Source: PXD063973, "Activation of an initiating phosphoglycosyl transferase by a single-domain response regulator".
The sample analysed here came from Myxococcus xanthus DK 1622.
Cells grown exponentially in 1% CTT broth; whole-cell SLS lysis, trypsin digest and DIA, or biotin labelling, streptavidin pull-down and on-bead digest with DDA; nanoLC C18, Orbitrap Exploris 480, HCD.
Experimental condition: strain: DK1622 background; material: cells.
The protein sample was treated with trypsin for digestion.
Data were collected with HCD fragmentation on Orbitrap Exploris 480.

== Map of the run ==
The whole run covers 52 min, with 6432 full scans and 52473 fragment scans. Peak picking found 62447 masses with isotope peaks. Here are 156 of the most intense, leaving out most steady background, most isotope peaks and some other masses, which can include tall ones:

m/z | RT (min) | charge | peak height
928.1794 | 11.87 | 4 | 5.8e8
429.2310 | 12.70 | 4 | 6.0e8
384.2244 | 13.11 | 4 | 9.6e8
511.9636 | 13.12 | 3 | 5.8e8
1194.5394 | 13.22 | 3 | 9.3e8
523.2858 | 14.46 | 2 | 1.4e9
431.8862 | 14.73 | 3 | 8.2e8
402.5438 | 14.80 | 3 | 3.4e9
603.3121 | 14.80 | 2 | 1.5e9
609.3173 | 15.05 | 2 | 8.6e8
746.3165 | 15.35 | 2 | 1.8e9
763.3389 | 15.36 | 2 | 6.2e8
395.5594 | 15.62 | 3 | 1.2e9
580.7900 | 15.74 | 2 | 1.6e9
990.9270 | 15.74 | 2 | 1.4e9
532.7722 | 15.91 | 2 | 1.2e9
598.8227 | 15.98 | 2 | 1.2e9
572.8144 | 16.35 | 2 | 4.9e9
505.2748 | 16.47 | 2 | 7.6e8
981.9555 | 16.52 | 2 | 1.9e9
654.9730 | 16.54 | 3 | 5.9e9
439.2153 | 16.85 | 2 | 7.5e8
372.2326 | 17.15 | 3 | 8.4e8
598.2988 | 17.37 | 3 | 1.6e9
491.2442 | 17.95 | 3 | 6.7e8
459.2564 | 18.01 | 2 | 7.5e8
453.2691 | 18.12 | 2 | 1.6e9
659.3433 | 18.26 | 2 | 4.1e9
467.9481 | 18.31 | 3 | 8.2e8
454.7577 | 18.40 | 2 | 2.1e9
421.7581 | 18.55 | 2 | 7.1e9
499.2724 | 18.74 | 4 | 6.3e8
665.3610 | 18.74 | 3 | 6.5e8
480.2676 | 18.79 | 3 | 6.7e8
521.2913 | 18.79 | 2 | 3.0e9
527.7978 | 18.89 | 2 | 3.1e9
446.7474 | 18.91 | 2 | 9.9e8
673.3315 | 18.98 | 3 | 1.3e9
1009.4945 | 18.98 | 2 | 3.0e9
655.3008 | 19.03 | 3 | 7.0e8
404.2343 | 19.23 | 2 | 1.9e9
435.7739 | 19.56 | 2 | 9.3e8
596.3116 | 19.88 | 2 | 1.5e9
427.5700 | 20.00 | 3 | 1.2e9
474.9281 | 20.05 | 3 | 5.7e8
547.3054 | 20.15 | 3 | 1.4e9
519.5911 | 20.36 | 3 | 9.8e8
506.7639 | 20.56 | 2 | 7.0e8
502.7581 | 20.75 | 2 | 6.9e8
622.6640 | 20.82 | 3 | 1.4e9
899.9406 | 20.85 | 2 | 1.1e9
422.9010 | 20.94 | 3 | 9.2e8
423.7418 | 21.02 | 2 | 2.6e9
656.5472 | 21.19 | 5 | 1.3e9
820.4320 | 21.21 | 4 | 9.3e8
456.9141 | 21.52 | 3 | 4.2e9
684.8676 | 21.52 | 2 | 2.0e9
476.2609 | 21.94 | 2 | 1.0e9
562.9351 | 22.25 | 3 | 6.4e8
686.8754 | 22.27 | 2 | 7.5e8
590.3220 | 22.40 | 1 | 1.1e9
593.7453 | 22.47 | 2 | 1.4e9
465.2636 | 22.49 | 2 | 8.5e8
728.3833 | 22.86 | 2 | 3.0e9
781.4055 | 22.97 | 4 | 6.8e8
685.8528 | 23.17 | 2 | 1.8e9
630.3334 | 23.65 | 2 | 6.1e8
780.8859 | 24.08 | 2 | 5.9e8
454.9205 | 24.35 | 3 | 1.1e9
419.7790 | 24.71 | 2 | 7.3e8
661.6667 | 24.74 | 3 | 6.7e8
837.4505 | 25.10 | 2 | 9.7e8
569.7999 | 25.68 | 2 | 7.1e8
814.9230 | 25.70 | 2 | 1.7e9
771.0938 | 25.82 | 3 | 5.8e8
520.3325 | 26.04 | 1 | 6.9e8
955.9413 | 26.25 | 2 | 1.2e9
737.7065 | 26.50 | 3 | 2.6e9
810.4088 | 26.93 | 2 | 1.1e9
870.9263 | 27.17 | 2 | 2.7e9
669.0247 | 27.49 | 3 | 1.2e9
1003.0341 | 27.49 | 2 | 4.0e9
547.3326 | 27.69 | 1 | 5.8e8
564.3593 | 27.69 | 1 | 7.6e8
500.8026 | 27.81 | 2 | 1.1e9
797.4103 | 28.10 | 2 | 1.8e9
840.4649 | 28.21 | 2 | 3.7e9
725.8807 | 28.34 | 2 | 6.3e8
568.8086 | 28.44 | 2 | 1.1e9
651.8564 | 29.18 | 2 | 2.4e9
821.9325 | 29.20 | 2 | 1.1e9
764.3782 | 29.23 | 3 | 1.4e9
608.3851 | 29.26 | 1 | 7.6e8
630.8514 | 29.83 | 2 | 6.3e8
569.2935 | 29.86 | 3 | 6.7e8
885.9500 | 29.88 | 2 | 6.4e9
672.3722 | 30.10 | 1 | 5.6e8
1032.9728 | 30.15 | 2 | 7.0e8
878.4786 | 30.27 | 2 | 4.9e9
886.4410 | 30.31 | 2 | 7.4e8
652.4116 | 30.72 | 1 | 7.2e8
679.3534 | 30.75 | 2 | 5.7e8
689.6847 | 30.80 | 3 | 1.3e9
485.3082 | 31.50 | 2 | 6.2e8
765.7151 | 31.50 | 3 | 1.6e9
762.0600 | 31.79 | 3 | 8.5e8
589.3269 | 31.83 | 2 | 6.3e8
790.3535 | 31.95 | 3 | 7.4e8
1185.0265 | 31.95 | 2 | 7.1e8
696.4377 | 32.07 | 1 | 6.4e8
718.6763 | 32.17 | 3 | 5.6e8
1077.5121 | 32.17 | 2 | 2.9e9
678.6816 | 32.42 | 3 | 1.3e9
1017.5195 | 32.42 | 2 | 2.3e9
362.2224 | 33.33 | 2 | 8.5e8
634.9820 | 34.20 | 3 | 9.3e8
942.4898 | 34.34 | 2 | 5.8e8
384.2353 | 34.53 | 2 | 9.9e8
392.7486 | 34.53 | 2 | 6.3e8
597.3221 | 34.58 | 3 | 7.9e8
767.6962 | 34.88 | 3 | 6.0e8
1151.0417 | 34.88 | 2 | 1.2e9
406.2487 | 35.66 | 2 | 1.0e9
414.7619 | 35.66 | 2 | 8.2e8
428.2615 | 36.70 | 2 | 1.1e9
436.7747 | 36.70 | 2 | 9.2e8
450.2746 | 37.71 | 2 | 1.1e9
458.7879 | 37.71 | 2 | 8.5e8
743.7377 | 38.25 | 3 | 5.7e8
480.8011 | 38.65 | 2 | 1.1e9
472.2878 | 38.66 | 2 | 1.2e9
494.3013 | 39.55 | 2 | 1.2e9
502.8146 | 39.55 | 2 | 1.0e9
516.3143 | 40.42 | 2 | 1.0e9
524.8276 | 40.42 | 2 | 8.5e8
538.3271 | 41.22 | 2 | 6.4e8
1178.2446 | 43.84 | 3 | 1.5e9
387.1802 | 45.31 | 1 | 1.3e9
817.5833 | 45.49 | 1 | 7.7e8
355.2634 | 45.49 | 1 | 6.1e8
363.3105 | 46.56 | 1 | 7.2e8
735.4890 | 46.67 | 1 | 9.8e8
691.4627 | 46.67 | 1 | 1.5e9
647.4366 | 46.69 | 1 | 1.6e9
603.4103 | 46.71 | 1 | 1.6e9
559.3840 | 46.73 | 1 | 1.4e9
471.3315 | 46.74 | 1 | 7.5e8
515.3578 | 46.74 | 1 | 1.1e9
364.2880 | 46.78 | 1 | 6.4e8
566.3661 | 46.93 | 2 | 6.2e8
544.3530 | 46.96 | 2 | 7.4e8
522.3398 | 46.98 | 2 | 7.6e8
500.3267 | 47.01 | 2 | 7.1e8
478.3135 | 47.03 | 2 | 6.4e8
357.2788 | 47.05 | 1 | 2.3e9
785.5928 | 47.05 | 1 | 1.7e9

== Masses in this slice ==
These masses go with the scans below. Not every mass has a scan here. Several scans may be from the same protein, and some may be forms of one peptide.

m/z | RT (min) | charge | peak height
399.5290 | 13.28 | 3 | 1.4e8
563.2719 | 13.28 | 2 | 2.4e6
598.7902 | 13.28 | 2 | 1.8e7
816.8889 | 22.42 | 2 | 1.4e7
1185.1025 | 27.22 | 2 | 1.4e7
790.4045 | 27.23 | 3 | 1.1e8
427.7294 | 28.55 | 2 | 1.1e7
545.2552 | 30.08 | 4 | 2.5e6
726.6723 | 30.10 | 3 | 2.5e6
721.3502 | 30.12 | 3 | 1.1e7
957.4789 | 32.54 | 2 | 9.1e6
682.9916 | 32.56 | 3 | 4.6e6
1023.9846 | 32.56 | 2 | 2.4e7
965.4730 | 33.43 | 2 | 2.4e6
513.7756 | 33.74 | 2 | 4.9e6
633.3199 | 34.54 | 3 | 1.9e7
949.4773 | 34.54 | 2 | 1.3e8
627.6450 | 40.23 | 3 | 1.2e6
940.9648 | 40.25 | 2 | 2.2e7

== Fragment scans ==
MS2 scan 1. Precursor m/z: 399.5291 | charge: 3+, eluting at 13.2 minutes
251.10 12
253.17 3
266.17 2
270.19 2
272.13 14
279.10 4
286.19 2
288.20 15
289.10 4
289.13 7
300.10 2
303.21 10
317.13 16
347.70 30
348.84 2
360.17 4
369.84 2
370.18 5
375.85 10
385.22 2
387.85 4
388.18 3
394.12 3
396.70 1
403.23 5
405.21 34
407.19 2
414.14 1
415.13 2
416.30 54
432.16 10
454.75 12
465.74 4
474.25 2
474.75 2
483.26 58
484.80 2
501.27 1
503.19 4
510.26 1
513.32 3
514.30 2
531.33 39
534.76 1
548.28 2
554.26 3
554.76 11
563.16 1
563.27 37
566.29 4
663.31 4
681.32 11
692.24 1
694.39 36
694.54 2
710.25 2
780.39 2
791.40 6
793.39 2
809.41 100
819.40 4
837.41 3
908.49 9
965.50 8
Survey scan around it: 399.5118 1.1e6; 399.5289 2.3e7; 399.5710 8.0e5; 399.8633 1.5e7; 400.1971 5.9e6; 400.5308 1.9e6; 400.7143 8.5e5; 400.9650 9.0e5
Putative IDs: {"AC(+57.02)GVDYDIRK": 0.99}
Protein: NADH-quinone oxidoreductase subunit D (nuoD, Q1D8S7)
Peak labels:
* 251.10 = internal-DY-CO
* 266.17 = y4 2+
* 270.19 = internal-IR
* 272.13 = internal-GVD
* 279.10 = internal-DY
* 286.19 = y2-NH3
* 289.10 = b3
* 303.21 = y2
* 317.13 = internal-C(+57.02)GV
* 347.70 = y5 2+
* 375.85 = y9 3+
* 385.22 = internal-DIR
* 394.12 = internal-DYD
* 396.70 = y6-NH3 2+
* 405.21 = y6 2+
* 416.30 = y3
* 432.16 = internal-C(+57.02)GVD
* 454.75 = y7 2+
* 474.25 = y8-H2O 2+
* 474.75 = y8-NH3 2+
* 483.26 = y8 2+
* 503.19 = b5
* 513.32 = y4-H2O
* 514.30 = y4-NH3
* 531.33 = y4
* 548.28 = internal-YDIR
* 554.26 = y9-H2O 2+
* 554.76 = y9-NH3 2+
* 563.27 = y9 2+
* 694.39 = y5
* 791.40 = y6-H2O
* 809.41 = y6
* 908.49 = y7
* 965.50 = y8

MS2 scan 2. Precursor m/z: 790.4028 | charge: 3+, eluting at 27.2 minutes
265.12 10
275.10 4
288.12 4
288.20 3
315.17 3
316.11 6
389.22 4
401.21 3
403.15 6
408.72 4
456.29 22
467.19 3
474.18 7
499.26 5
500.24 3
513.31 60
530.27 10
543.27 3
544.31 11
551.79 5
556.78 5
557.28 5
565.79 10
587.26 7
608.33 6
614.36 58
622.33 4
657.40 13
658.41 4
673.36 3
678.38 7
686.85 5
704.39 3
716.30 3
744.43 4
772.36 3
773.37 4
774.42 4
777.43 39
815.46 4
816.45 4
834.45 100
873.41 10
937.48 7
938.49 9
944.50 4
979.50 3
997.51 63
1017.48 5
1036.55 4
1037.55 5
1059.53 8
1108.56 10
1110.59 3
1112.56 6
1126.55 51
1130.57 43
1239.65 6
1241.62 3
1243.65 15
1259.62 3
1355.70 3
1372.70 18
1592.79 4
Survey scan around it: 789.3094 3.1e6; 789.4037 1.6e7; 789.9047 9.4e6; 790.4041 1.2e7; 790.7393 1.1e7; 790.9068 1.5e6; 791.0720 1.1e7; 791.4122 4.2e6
Putative IDs: {"TKGTGVISAEDAIEYGYTGPALR": 0.99}
Protein: NADH-quinone oxidoreductase subunit D (nuoD, Q1D8S7)
Peak labels:
* 265.12 = internal-YT
* 288.12 = internal-SAE
* 288.20 = y2
* 315.17 = internal-GTGV
* 316.11 = internal-AED
* 389.22 = y7 2+
* 401.21 = internal-ISAE
* 403.15 = internal-SAED
* 408.72 = y8-H2O 2+
* 456.29 = y4
* 499.26 = y9 2+
* 513.31 = y5
* 530.27 = b11 2+
* 544.31 = b6
* 556.78 = b12-H2O 2+
* 557.28 = b12-H2O 2+ M+1
* 565.79 = b12 2+
* 614.36 = y6
* 622.33 = b13 2+
* 657.40 = b7
* 686.85 = b14 2+
* 744.43 = b8
* 777.43 = y7
* 815.46 = b9
* 834.45 = y8
* 979.50 = y9-H2O
* 997.51 = y9
* 1059.53 = b11
* 1112.56 = b12-H2O
* 1126.55 = y10
* 1130.57 = b12
* 1239.65 = y11
* 1243.65 = b13
* 1372.70 = b14
* 1592.79 = b16

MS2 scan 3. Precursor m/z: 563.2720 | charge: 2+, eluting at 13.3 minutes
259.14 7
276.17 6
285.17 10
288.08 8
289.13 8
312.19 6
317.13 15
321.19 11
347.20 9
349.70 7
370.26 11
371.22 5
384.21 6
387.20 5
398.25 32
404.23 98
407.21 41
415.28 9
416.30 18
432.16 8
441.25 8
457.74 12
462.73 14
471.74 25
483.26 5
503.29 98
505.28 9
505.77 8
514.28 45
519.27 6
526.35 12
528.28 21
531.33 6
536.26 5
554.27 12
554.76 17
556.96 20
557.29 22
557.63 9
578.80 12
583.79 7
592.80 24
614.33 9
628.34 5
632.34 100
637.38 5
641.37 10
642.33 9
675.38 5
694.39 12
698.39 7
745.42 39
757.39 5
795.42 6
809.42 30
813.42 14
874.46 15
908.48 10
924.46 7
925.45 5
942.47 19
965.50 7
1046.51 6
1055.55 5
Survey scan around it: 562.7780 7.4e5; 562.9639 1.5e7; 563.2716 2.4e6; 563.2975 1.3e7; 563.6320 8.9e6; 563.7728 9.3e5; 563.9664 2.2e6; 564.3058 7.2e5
Compared with scan 1, the neutral mass is about 71.04 Da lighter. The two peak together, so the shorter may have broken off the longer in the ion source. Shared peaks include scan 1's y3, y4, y5, y6, y7, y8 and y8 2+. Moved by the same mass: that scan's b5 to 432.16 (b4 here).
Putative IDs: {"C(+57.02)GVDYDIRK": 0.90}
Protein: NADH-quinone oxidoreductase subunit D (nuoD, Q1D8S7)
Peak labels:
* 289.13 = a3
* 317.13 = b3
* 416.30 = y3
* 432.16 = b4
* 483.26 = y8 2+
* 531.33 = y4
* 554.27 = precursor-H2O 2+
* 554.76 = precursor-NH3 2+
* 694.39 = y5
* 809.42 = y6
* 908.48 = y7
* 965.50 = y8

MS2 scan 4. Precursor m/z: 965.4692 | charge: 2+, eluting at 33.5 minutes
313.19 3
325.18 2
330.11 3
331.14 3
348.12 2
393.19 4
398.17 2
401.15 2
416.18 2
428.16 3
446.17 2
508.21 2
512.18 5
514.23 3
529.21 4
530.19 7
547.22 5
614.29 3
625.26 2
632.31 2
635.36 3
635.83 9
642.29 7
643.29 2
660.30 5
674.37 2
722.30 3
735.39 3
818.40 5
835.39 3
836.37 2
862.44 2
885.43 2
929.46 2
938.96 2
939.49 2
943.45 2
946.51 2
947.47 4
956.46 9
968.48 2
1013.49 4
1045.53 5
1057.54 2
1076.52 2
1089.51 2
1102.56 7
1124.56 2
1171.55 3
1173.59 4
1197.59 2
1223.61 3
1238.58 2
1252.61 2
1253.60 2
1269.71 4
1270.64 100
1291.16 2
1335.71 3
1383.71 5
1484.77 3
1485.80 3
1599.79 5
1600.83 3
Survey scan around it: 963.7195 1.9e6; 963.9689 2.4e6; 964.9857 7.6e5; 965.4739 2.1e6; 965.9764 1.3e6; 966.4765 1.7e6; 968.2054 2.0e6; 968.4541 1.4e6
Putative IDs: {"QAMDTIPAGPIIVDDW(+31.99)R": 0.90}
Protein: NADH-quinone oxidoreductase subunit D (nuoD, Q1D8S7)
Peak labels:
* 330.11 = internal-MDT-H2O
* 331.14 = b3
* 348.12 = internal-MDT
* 393.19 = y2
* 428.16 = b4-H2O
* 446.17 = b4
* 508.21 = y3
* 529.21 = b5-H2O
* 530.19 = b5-NH3
* 547.22 = b5
* 635.83 = y11 2+
* 642.29 = b6-H2O
* 643.29 = b6-NH3
* 660.30 = b6
* 722.30 = y5
* 835.39 = y6
* 885.43 = b9
* 956.46 = precursor-H2O 2+
* 1045.53 = y8
* 1102.56 = y9
* 1173.59 = y10
* 1252.61 = y11-H2O
* 1253.60 = y11-NH3
* 1270.64 = y11
* 1383.71 = y12
* 1484.77 = y13
* 1599.79 = y14

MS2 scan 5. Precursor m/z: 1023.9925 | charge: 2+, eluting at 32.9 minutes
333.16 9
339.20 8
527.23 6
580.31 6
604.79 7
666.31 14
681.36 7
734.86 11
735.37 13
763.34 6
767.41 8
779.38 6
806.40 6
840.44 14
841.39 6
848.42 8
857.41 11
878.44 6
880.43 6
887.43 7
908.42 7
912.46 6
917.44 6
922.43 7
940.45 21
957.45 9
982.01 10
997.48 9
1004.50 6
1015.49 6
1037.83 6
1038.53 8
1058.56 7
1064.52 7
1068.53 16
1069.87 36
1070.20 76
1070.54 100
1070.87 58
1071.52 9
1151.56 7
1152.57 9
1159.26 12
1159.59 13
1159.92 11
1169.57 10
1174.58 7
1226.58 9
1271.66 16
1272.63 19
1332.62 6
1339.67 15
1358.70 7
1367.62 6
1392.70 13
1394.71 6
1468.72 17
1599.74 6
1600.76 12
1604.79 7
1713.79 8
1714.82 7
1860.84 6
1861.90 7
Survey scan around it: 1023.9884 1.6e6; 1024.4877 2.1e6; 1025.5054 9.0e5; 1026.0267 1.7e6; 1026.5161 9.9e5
Putative IDs: {"LTDHLTC(+57.02)VGATGLEMGGFAP": 0.90}
Protein: NADH-quinone oxidoreductase subunit D (nuoD, Q1D8S7)
Peak labels:
* 333.16 = internal-GGFA
* 580.31 = b5
* 604.79 = b12-H2O 2+
* 681.36 = b6
* 734.86 = b14 2+
* 735.37 = b14 2+ M+1
* 841.39 = b7
* 857.41 = b17 2+
* 922.43 = b8-H2O
* 940.45 = b8
* 957.45 = b19-H2O 2+
* 997.48 = b9
* 1068.53 = b10
* 1151.56 = b11-H2O
* 1152.57 = b11-H2O M+1
* 1169.57 = b11
* 1226.58 = b12
* 1339.67 = b13
* 1468.72 = b14
* 1599.74 = b15
* 1713.79 = b17
* 1860.84 = b18

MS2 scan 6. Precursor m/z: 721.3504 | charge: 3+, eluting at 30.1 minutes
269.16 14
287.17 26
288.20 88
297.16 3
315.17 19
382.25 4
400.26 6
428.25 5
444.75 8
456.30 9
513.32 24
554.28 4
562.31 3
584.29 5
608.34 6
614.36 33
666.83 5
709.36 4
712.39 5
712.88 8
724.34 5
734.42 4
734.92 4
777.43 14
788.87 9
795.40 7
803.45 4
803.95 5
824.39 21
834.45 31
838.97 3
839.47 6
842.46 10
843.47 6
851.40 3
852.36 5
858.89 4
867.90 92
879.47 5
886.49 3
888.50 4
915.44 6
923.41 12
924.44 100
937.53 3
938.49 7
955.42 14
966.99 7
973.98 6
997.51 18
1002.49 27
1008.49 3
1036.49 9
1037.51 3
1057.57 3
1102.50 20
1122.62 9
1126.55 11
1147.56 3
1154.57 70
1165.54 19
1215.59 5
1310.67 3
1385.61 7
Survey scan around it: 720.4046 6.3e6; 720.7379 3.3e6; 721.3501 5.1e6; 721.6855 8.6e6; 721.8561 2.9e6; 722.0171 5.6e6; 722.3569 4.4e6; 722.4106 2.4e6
Relative to scan 2, this peptide measures about 207.16 Da lighter. Recurring here: scan 2's y2, y4, y5, y6, y7, y8, y9 and y10. Moved by the same mass: scan 2's b11 to 852.36 (b9 here), b12 to 923.41 (b10 here), b13 to 1036.49 (b11 here), b14 to 1165.54 (b12 here), b16 to 1385.61 (b14 here).
Putative IDs: {"GTGVISAEDAIEYGYTGPALR plus a sodium ion in place of a proton (+21.982 Da), site not determined": 0.90}
Protein: NADH-quinone oxidoreductase subunit D (nuoD, Q1D8S7)
Peak labels:
* 287.17 = a4
* 288.20 = y2
* 297.16 = b4-H2O
* 315.17 = b4
* 400.26 = a5
* 428.25 = b5
* 456.30 = y4
* 513.32 = y5
* 614.36 = y6
* 724.34 = y13 2+
* 777.43 = y7
* 788.87 = y14 2+
* 824.39 = y15 2+
* 834.45 = y8
* 852.36 = b9
* 858.89 = y16-H2O 2+
* 867.90 = y16 2+
* 915.44 = y17-H2O 2+
* 923.41 = b10
* 924.44 = y17 2+
* 973.98 = y18 2+
* 997.51 = y9
* 1002.49 = y19 2+
* 1008.49 = a11
* 1036.49 = b11
* 1126.55 = y10
* 1165.54 = b12
* 1310.67 = y12
* 1385.61 = b14

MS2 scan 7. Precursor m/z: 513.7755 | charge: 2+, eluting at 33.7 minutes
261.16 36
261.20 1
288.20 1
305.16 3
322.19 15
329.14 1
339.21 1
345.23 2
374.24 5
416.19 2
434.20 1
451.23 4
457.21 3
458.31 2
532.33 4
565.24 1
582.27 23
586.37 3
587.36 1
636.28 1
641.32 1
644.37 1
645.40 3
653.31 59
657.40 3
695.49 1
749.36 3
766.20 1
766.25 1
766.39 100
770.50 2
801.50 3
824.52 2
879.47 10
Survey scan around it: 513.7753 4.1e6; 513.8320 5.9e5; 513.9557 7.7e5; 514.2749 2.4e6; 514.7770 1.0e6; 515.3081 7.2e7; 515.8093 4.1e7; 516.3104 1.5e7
Putative IDs: {"FLLAMEFR": 0.99}
Protein: NADH-quinone oxidoreductase subunit D (nuoD, Q1D8S7)
Peak labels:
* 261.16 = b2
* 305.16 = y2-NH3
* 322.19 = y2
* 374.24 = b3
* 451.23 = y3
* 565.24 = y4-NH3
* 582.27 = y4
* 636.28 = y5-NH3
* 653.31 = y5
* 749.36 = y6-NH3
* 766.39 = y6
* 879.47 = y7

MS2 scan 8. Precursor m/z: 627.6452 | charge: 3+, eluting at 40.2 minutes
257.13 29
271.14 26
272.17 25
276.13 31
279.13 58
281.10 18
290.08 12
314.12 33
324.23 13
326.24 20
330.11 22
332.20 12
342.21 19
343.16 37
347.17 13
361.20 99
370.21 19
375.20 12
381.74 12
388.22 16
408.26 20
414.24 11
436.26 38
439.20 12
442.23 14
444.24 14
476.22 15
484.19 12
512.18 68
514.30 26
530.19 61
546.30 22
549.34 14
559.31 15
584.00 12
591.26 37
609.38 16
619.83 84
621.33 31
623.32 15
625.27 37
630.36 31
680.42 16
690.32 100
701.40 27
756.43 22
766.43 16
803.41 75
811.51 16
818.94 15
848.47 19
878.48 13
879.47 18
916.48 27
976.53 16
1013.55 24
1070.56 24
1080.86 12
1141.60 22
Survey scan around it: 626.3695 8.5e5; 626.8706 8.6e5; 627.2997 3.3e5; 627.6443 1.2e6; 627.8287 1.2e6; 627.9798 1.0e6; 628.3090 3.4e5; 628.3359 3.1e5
Putative IDs: {"(-17.03)-QAMDTIPAGPIIVDDWR": 0.99}
Protein: NADH-quinone oxidoreductase subunit D (nuoD, Q1D8S7)
Peak labels:
* 314.12 = b3
* 324.23 = internal-PII
* 326.24 = internal-IIV
* 361.20 = y2
* 436.26 = internal-PAGPI
* 476.22 = y3
* 512.18 = b5-H2O
* 530.19 = b5
* 549.34 = internal-PAGPII
* 591.26 = y4
* 619.83 = y11 2+
* 625.27 = b6-H2O
* 690.32 = y5
* 803.41 = y6
* 916.48 = y7
* 1013.55 = y8
* 1070.56 = y9
* 1141.60 = y10

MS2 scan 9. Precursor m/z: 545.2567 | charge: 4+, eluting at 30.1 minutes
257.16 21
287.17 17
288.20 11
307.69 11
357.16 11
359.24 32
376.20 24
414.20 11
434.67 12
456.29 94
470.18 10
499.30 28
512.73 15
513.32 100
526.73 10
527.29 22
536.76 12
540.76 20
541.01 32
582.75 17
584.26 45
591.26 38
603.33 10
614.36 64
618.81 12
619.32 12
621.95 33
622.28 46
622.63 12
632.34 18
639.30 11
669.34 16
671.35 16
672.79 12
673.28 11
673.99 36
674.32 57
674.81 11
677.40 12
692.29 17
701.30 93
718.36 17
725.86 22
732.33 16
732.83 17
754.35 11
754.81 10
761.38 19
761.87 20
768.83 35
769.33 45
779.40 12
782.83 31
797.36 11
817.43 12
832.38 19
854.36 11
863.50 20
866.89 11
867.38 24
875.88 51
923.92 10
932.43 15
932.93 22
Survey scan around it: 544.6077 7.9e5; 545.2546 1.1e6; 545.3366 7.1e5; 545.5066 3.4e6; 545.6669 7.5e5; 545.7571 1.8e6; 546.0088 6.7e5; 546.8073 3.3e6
Compared with scan 6, the neutral mass is about 15.97 Da heavier. Recurring here: scan 6's y2, y4, y5 and y6. Moved by the same mass, divided by the ion's charge: scan 6's y13 2+ to 732.33, y15 2+ to 832.38, y16 2+ to 875.88, y17 2+ to 932.43.
Putative IDs: {"GTGVISAEDAIEYGYTGPALR + a calcium ion in place of two protons (+37.947 Da) (site open)": 0.90}
Protein: NADH-quinone oxidoreductase subunit D (nuoD, Q1D8S7)
Peak labels:
* 257.16 = y5 2+
* 288.20 = y2
* 307.69 = y6 2+
* 359.24 = y3
* 456.29 = y4
* 513.32 = y5
* 540.76 = precursor-H2O 4+
* 541.01 = precursor-NH3 4+
* 582.75 = y10 2+
* 614.36 = y6
* 639.30 = y11 2+
* 674.81 = y12 2+
* 732.33 = y13 2+
* 732.83 = y13 2+ M+1
* 817.43 = y8-NH3
* 832.38 = y15 2+
* 866.89 = y16-H2O 2+
* 867.38 = y16-NH3 2+
* 875.88 = y16 2+
* 923.92 = y17-NH3 2+
* 932.43 = y17 2+
* 932.93 = y17 2+ M+1

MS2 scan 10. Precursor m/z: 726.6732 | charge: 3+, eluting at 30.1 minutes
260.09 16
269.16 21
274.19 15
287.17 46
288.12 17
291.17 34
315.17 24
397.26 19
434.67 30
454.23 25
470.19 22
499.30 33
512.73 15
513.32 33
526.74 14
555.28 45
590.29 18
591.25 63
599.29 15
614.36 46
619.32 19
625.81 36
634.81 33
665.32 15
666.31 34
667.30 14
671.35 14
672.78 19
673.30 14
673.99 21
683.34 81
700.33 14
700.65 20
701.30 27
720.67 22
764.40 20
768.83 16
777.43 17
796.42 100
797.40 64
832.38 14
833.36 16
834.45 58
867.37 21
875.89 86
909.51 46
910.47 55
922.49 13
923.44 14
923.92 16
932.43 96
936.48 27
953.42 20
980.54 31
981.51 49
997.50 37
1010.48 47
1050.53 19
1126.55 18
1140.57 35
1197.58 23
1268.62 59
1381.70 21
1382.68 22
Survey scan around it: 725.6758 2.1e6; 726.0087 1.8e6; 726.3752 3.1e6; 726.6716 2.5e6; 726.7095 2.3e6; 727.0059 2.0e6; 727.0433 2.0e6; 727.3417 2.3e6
Same neutral mass as scan 9, in a different charge state and at about the same time. A modification may sit on another residue here, which would move the fragments between the two sites. The peaks in common include that scan's y5, y6, y15 2+, y16 2+ and y17 2+.
Putative IDs: {"GTGVISAEDAIEYGYTGPALR with a calcium ion in place of two protons (+37.947 Da); the site is not settled": 0.90}
Protein: NADH-quinone oxidoreductase subunit D (nuoD, Q1D8S7)
Peak labels:
* 287.17 = a4
* 288.12 = internal-SAE
* 315.17 = b4
* 513.32 = y5
* 614.36 = y6
* 673.99 = y19 3+
* 720.67 = precursor-H2O 3+
* 777.43 = y7
* 832.38 = y15 2+
* 834.45 = y8
* 867.37 = y16-NH3 2+
* 875.89 = y16 2+
* 923.92 = y17-NH3 2+
* 932.43 = y17 2+
* 997.50 = y9
* 1010.48 = y19 2+
* 1126.55 = y10

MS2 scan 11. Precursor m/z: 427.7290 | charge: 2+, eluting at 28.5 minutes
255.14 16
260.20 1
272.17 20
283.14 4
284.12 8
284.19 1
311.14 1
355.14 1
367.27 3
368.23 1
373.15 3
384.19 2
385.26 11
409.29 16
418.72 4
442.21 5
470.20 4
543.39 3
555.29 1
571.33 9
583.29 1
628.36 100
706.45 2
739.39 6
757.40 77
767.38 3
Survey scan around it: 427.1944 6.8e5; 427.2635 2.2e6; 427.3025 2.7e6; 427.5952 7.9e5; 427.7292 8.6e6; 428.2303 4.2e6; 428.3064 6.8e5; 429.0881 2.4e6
Putative IDs: {"PEGWIPR": 0.99}
Protein: NADH-quinone oxidoreductase subunit D (nuoD, Q1D8S7)
Peak labels:
* 255.14 = y2-NH3
* 272.17 = y2
* 284.12 = b3
* 355.14 = internal-EGW-H2O
* 368.23 = y3-NH3
* 373.15 = internal-EGW
* 385.26 = y3
* 418.72 = precursor-H2O 2+
* 442.21 = a4
* 470.20 = b4
* 555.29 = a5
* 571.33 = y4
* 583.29 = b5
* 628.36 = y5
* 739.39 = y6-H2O
* 757.40 = y6

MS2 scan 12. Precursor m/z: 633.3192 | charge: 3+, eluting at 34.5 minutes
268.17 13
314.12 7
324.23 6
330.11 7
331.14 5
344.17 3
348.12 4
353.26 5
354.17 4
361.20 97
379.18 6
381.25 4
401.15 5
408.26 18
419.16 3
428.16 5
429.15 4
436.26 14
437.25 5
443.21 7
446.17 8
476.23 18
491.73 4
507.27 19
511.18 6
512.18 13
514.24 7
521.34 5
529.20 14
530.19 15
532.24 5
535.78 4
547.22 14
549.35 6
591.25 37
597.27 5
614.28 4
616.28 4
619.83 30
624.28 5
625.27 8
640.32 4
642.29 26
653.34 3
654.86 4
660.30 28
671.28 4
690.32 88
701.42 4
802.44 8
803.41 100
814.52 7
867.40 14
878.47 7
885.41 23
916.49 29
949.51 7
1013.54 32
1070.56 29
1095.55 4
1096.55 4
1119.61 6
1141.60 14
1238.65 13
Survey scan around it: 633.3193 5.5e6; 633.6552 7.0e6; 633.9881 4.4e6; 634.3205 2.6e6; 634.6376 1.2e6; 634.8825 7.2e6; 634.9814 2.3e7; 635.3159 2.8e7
Relative to scan 8, the neutral mass is about 17.02 Da heavier. The peaks in common include that scan's y4, y5, y6, y7, y8, y9, y10 and y11 2+. Moved by the same mass: scan 8's b3 to 331.14, b5 to 547.22.
Putative IDs: {"QAMDTIPAGPIIVDDWR": 0.99}
Protein: NADH-quinone oxidoreductase subunit D (nuoD, Q1D8S7)
Peak labels:
* 268.17 = internal-GPI
* 314.12 = b3-NH3
* 324.23 = internal-PII
* 330.11 = internal-MDT-H2O
* 331.14 = b3
* 344.17 = y2-NH3
* 348.12 = internal-MDT
* 361.20 = y2
* 419.16 = internal-AMDT
* 428.16 = b4-H2O
* 429.15 = b4-NH3
* 436.26 = internal-PAGPI
* 446.17 = b4
* 476.23 = y3
* 507.27 = y8 2+
* 530.19 = b5-NH3
* 535.78 = y9 2+
* 547.22 = b5
* 591.25 = y4
* 619.83 = y11 2+
* 642.29 = b6-H2O
* 660.30 = b6
* 690.32 = y5
* 803.41 = y6
* 867.40 = b9-H2O
* 885.41 = b9
* 916.49 = y7
* 1013.54 = y8
* 1070.56 = y9
* 1095.55 = b11
* 1096.55 = b11 M+1
* 1141.60 = y10
* 1238.65 = y11

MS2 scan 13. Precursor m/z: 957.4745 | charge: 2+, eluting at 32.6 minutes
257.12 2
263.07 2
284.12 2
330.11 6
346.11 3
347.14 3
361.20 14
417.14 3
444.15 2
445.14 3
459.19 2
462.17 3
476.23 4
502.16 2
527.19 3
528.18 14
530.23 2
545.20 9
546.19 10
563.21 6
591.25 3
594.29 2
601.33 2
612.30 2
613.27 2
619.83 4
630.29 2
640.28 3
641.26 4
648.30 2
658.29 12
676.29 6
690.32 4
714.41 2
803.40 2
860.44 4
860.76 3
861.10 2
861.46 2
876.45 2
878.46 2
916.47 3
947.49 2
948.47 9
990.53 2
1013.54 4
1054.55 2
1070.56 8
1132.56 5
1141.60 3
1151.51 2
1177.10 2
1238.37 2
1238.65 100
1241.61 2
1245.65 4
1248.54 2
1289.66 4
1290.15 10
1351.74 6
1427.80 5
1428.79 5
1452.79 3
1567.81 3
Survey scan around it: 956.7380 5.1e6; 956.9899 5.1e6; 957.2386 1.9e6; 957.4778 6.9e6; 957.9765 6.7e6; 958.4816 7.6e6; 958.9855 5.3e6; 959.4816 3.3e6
Relative to scan 12, the neutral mass is about 16.00 Da heavier. Shared peaks include scan 12's y4, y5, y6, y8, y9, y10, y11 and y11 2+. Shifted by that mass: scan 12's b3 to 347.14, b4 to 462.17, b5 to 563.21, b6 to 676.29.
Putative IDs: {"QAM(+15.99)DTIPAGPIIVDDWR": 0.99}
Protein: NADH-quinone oxidoreductase subunit D (nuoD, Q1D8S7)
Peak labels:
* 263.07 = internal-M(+15.99)D
* 330.11 = b3-NH3
* 347.14 = b3
* 361.20 = y2
* 417.14 = internal-DDW
* 444.15 = b4-H2O
* 445.14 = b4-NH3
* 462.17 = b4
* 476.23 = y3
* 545.20 = b5-H2O
* 546.19 = b5-NH3
* 563.21 = b5
* 591.25 = y4
* 612.30 = b6-CH4SO
* 619.83 = y11 2+
* 648.30 = a6
* 658.29 = b6-H2O
* 676.29 = b6
* 690.32 = y5
* 803.40 = y6
* 948.47 = precursor-H2O 2+
* 1013.54 = y8
* 1070.56 = y9
* 1141.60 = y10
* 1238.65 = y11
* 1351.74 = y12
* 1452.79 = y13
* 1567.81 = y14
Another precursor seems to contribute: IKEVYDGAAGQLPEGSTYEQMKPQIVEFLTQQPK, 4+, precursor 956.48. Ions: y5 601.33, b8 876.45, b9 947.49, y8 990.53, b11 1132.56, b12 1245.65, y12 1427.80

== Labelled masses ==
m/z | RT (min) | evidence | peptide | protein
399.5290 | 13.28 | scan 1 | AC(+57.02)GVDYDIRK | nuoD
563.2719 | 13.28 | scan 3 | C(+57.02)GVDYDIRK | nuoD
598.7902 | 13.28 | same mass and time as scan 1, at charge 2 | AC(+57.02)GVDYDIRK | nuoD
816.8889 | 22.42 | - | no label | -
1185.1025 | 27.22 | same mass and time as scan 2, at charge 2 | TKGTGVISAEDAIEYGYTGPALR | nuoD
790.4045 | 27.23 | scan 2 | TKGTGVISAEDAIEYGYTGPALR | nuoD
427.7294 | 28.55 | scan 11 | PEGWIPR | nuoD
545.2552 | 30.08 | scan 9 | GTGVISAEDAIEYGYTGPALR plus a calcium ion in place of two protons (+37.947 Da), site not determined | nuoD
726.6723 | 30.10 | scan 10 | GTGVISAEDAIEYGYTGPALR with a calcium ion in place of two protons (+37.947 Da) (unlocalised) | nuoD
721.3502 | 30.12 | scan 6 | GTGVISAEDAIEYGYTGPALR + a sodium ion in place of a proton (+21.982 Da) (site open) | nuoD
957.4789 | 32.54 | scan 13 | QAM(+15.99)DTIPAGPIIVDDWR | nuoD
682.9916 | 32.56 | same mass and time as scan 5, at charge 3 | LTDHLTC(+57.02)VGATGLEMGGFAP | nuoD
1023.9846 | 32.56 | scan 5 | LTDHLTC(+57.02)VGATGLEMGGFAP | nuoD
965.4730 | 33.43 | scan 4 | QAMDTIPAGPIIVDDW(+31.99)R | nuoD
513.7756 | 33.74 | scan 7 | FLLAMEFR | nuoD
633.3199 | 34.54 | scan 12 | QAMDTIPAGPIIVDDWR | nuoD
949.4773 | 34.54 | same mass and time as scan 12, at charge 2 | QAMDTIPAGPIIVDDWR | nuoD
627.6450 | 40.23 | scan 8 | (-17.03)-QAMDTIPAGPIIVDDWR | nuoD
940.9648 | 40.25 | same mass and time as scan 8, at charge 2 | (-17.03)-QAMDTIPAGPIIVDDWR | nuoD

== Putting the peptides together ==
- Scans 1, 2, 3, 4, 5, 6, 7, 8, 9, 10, 11, 12 and 13: 8 peptides of NADH-quinone oxidoreductase subunit D (nuoD, Q1D8S7). These scans cover residues 132-159, 189-195, 224-256 and 298-314 of its 415 residues.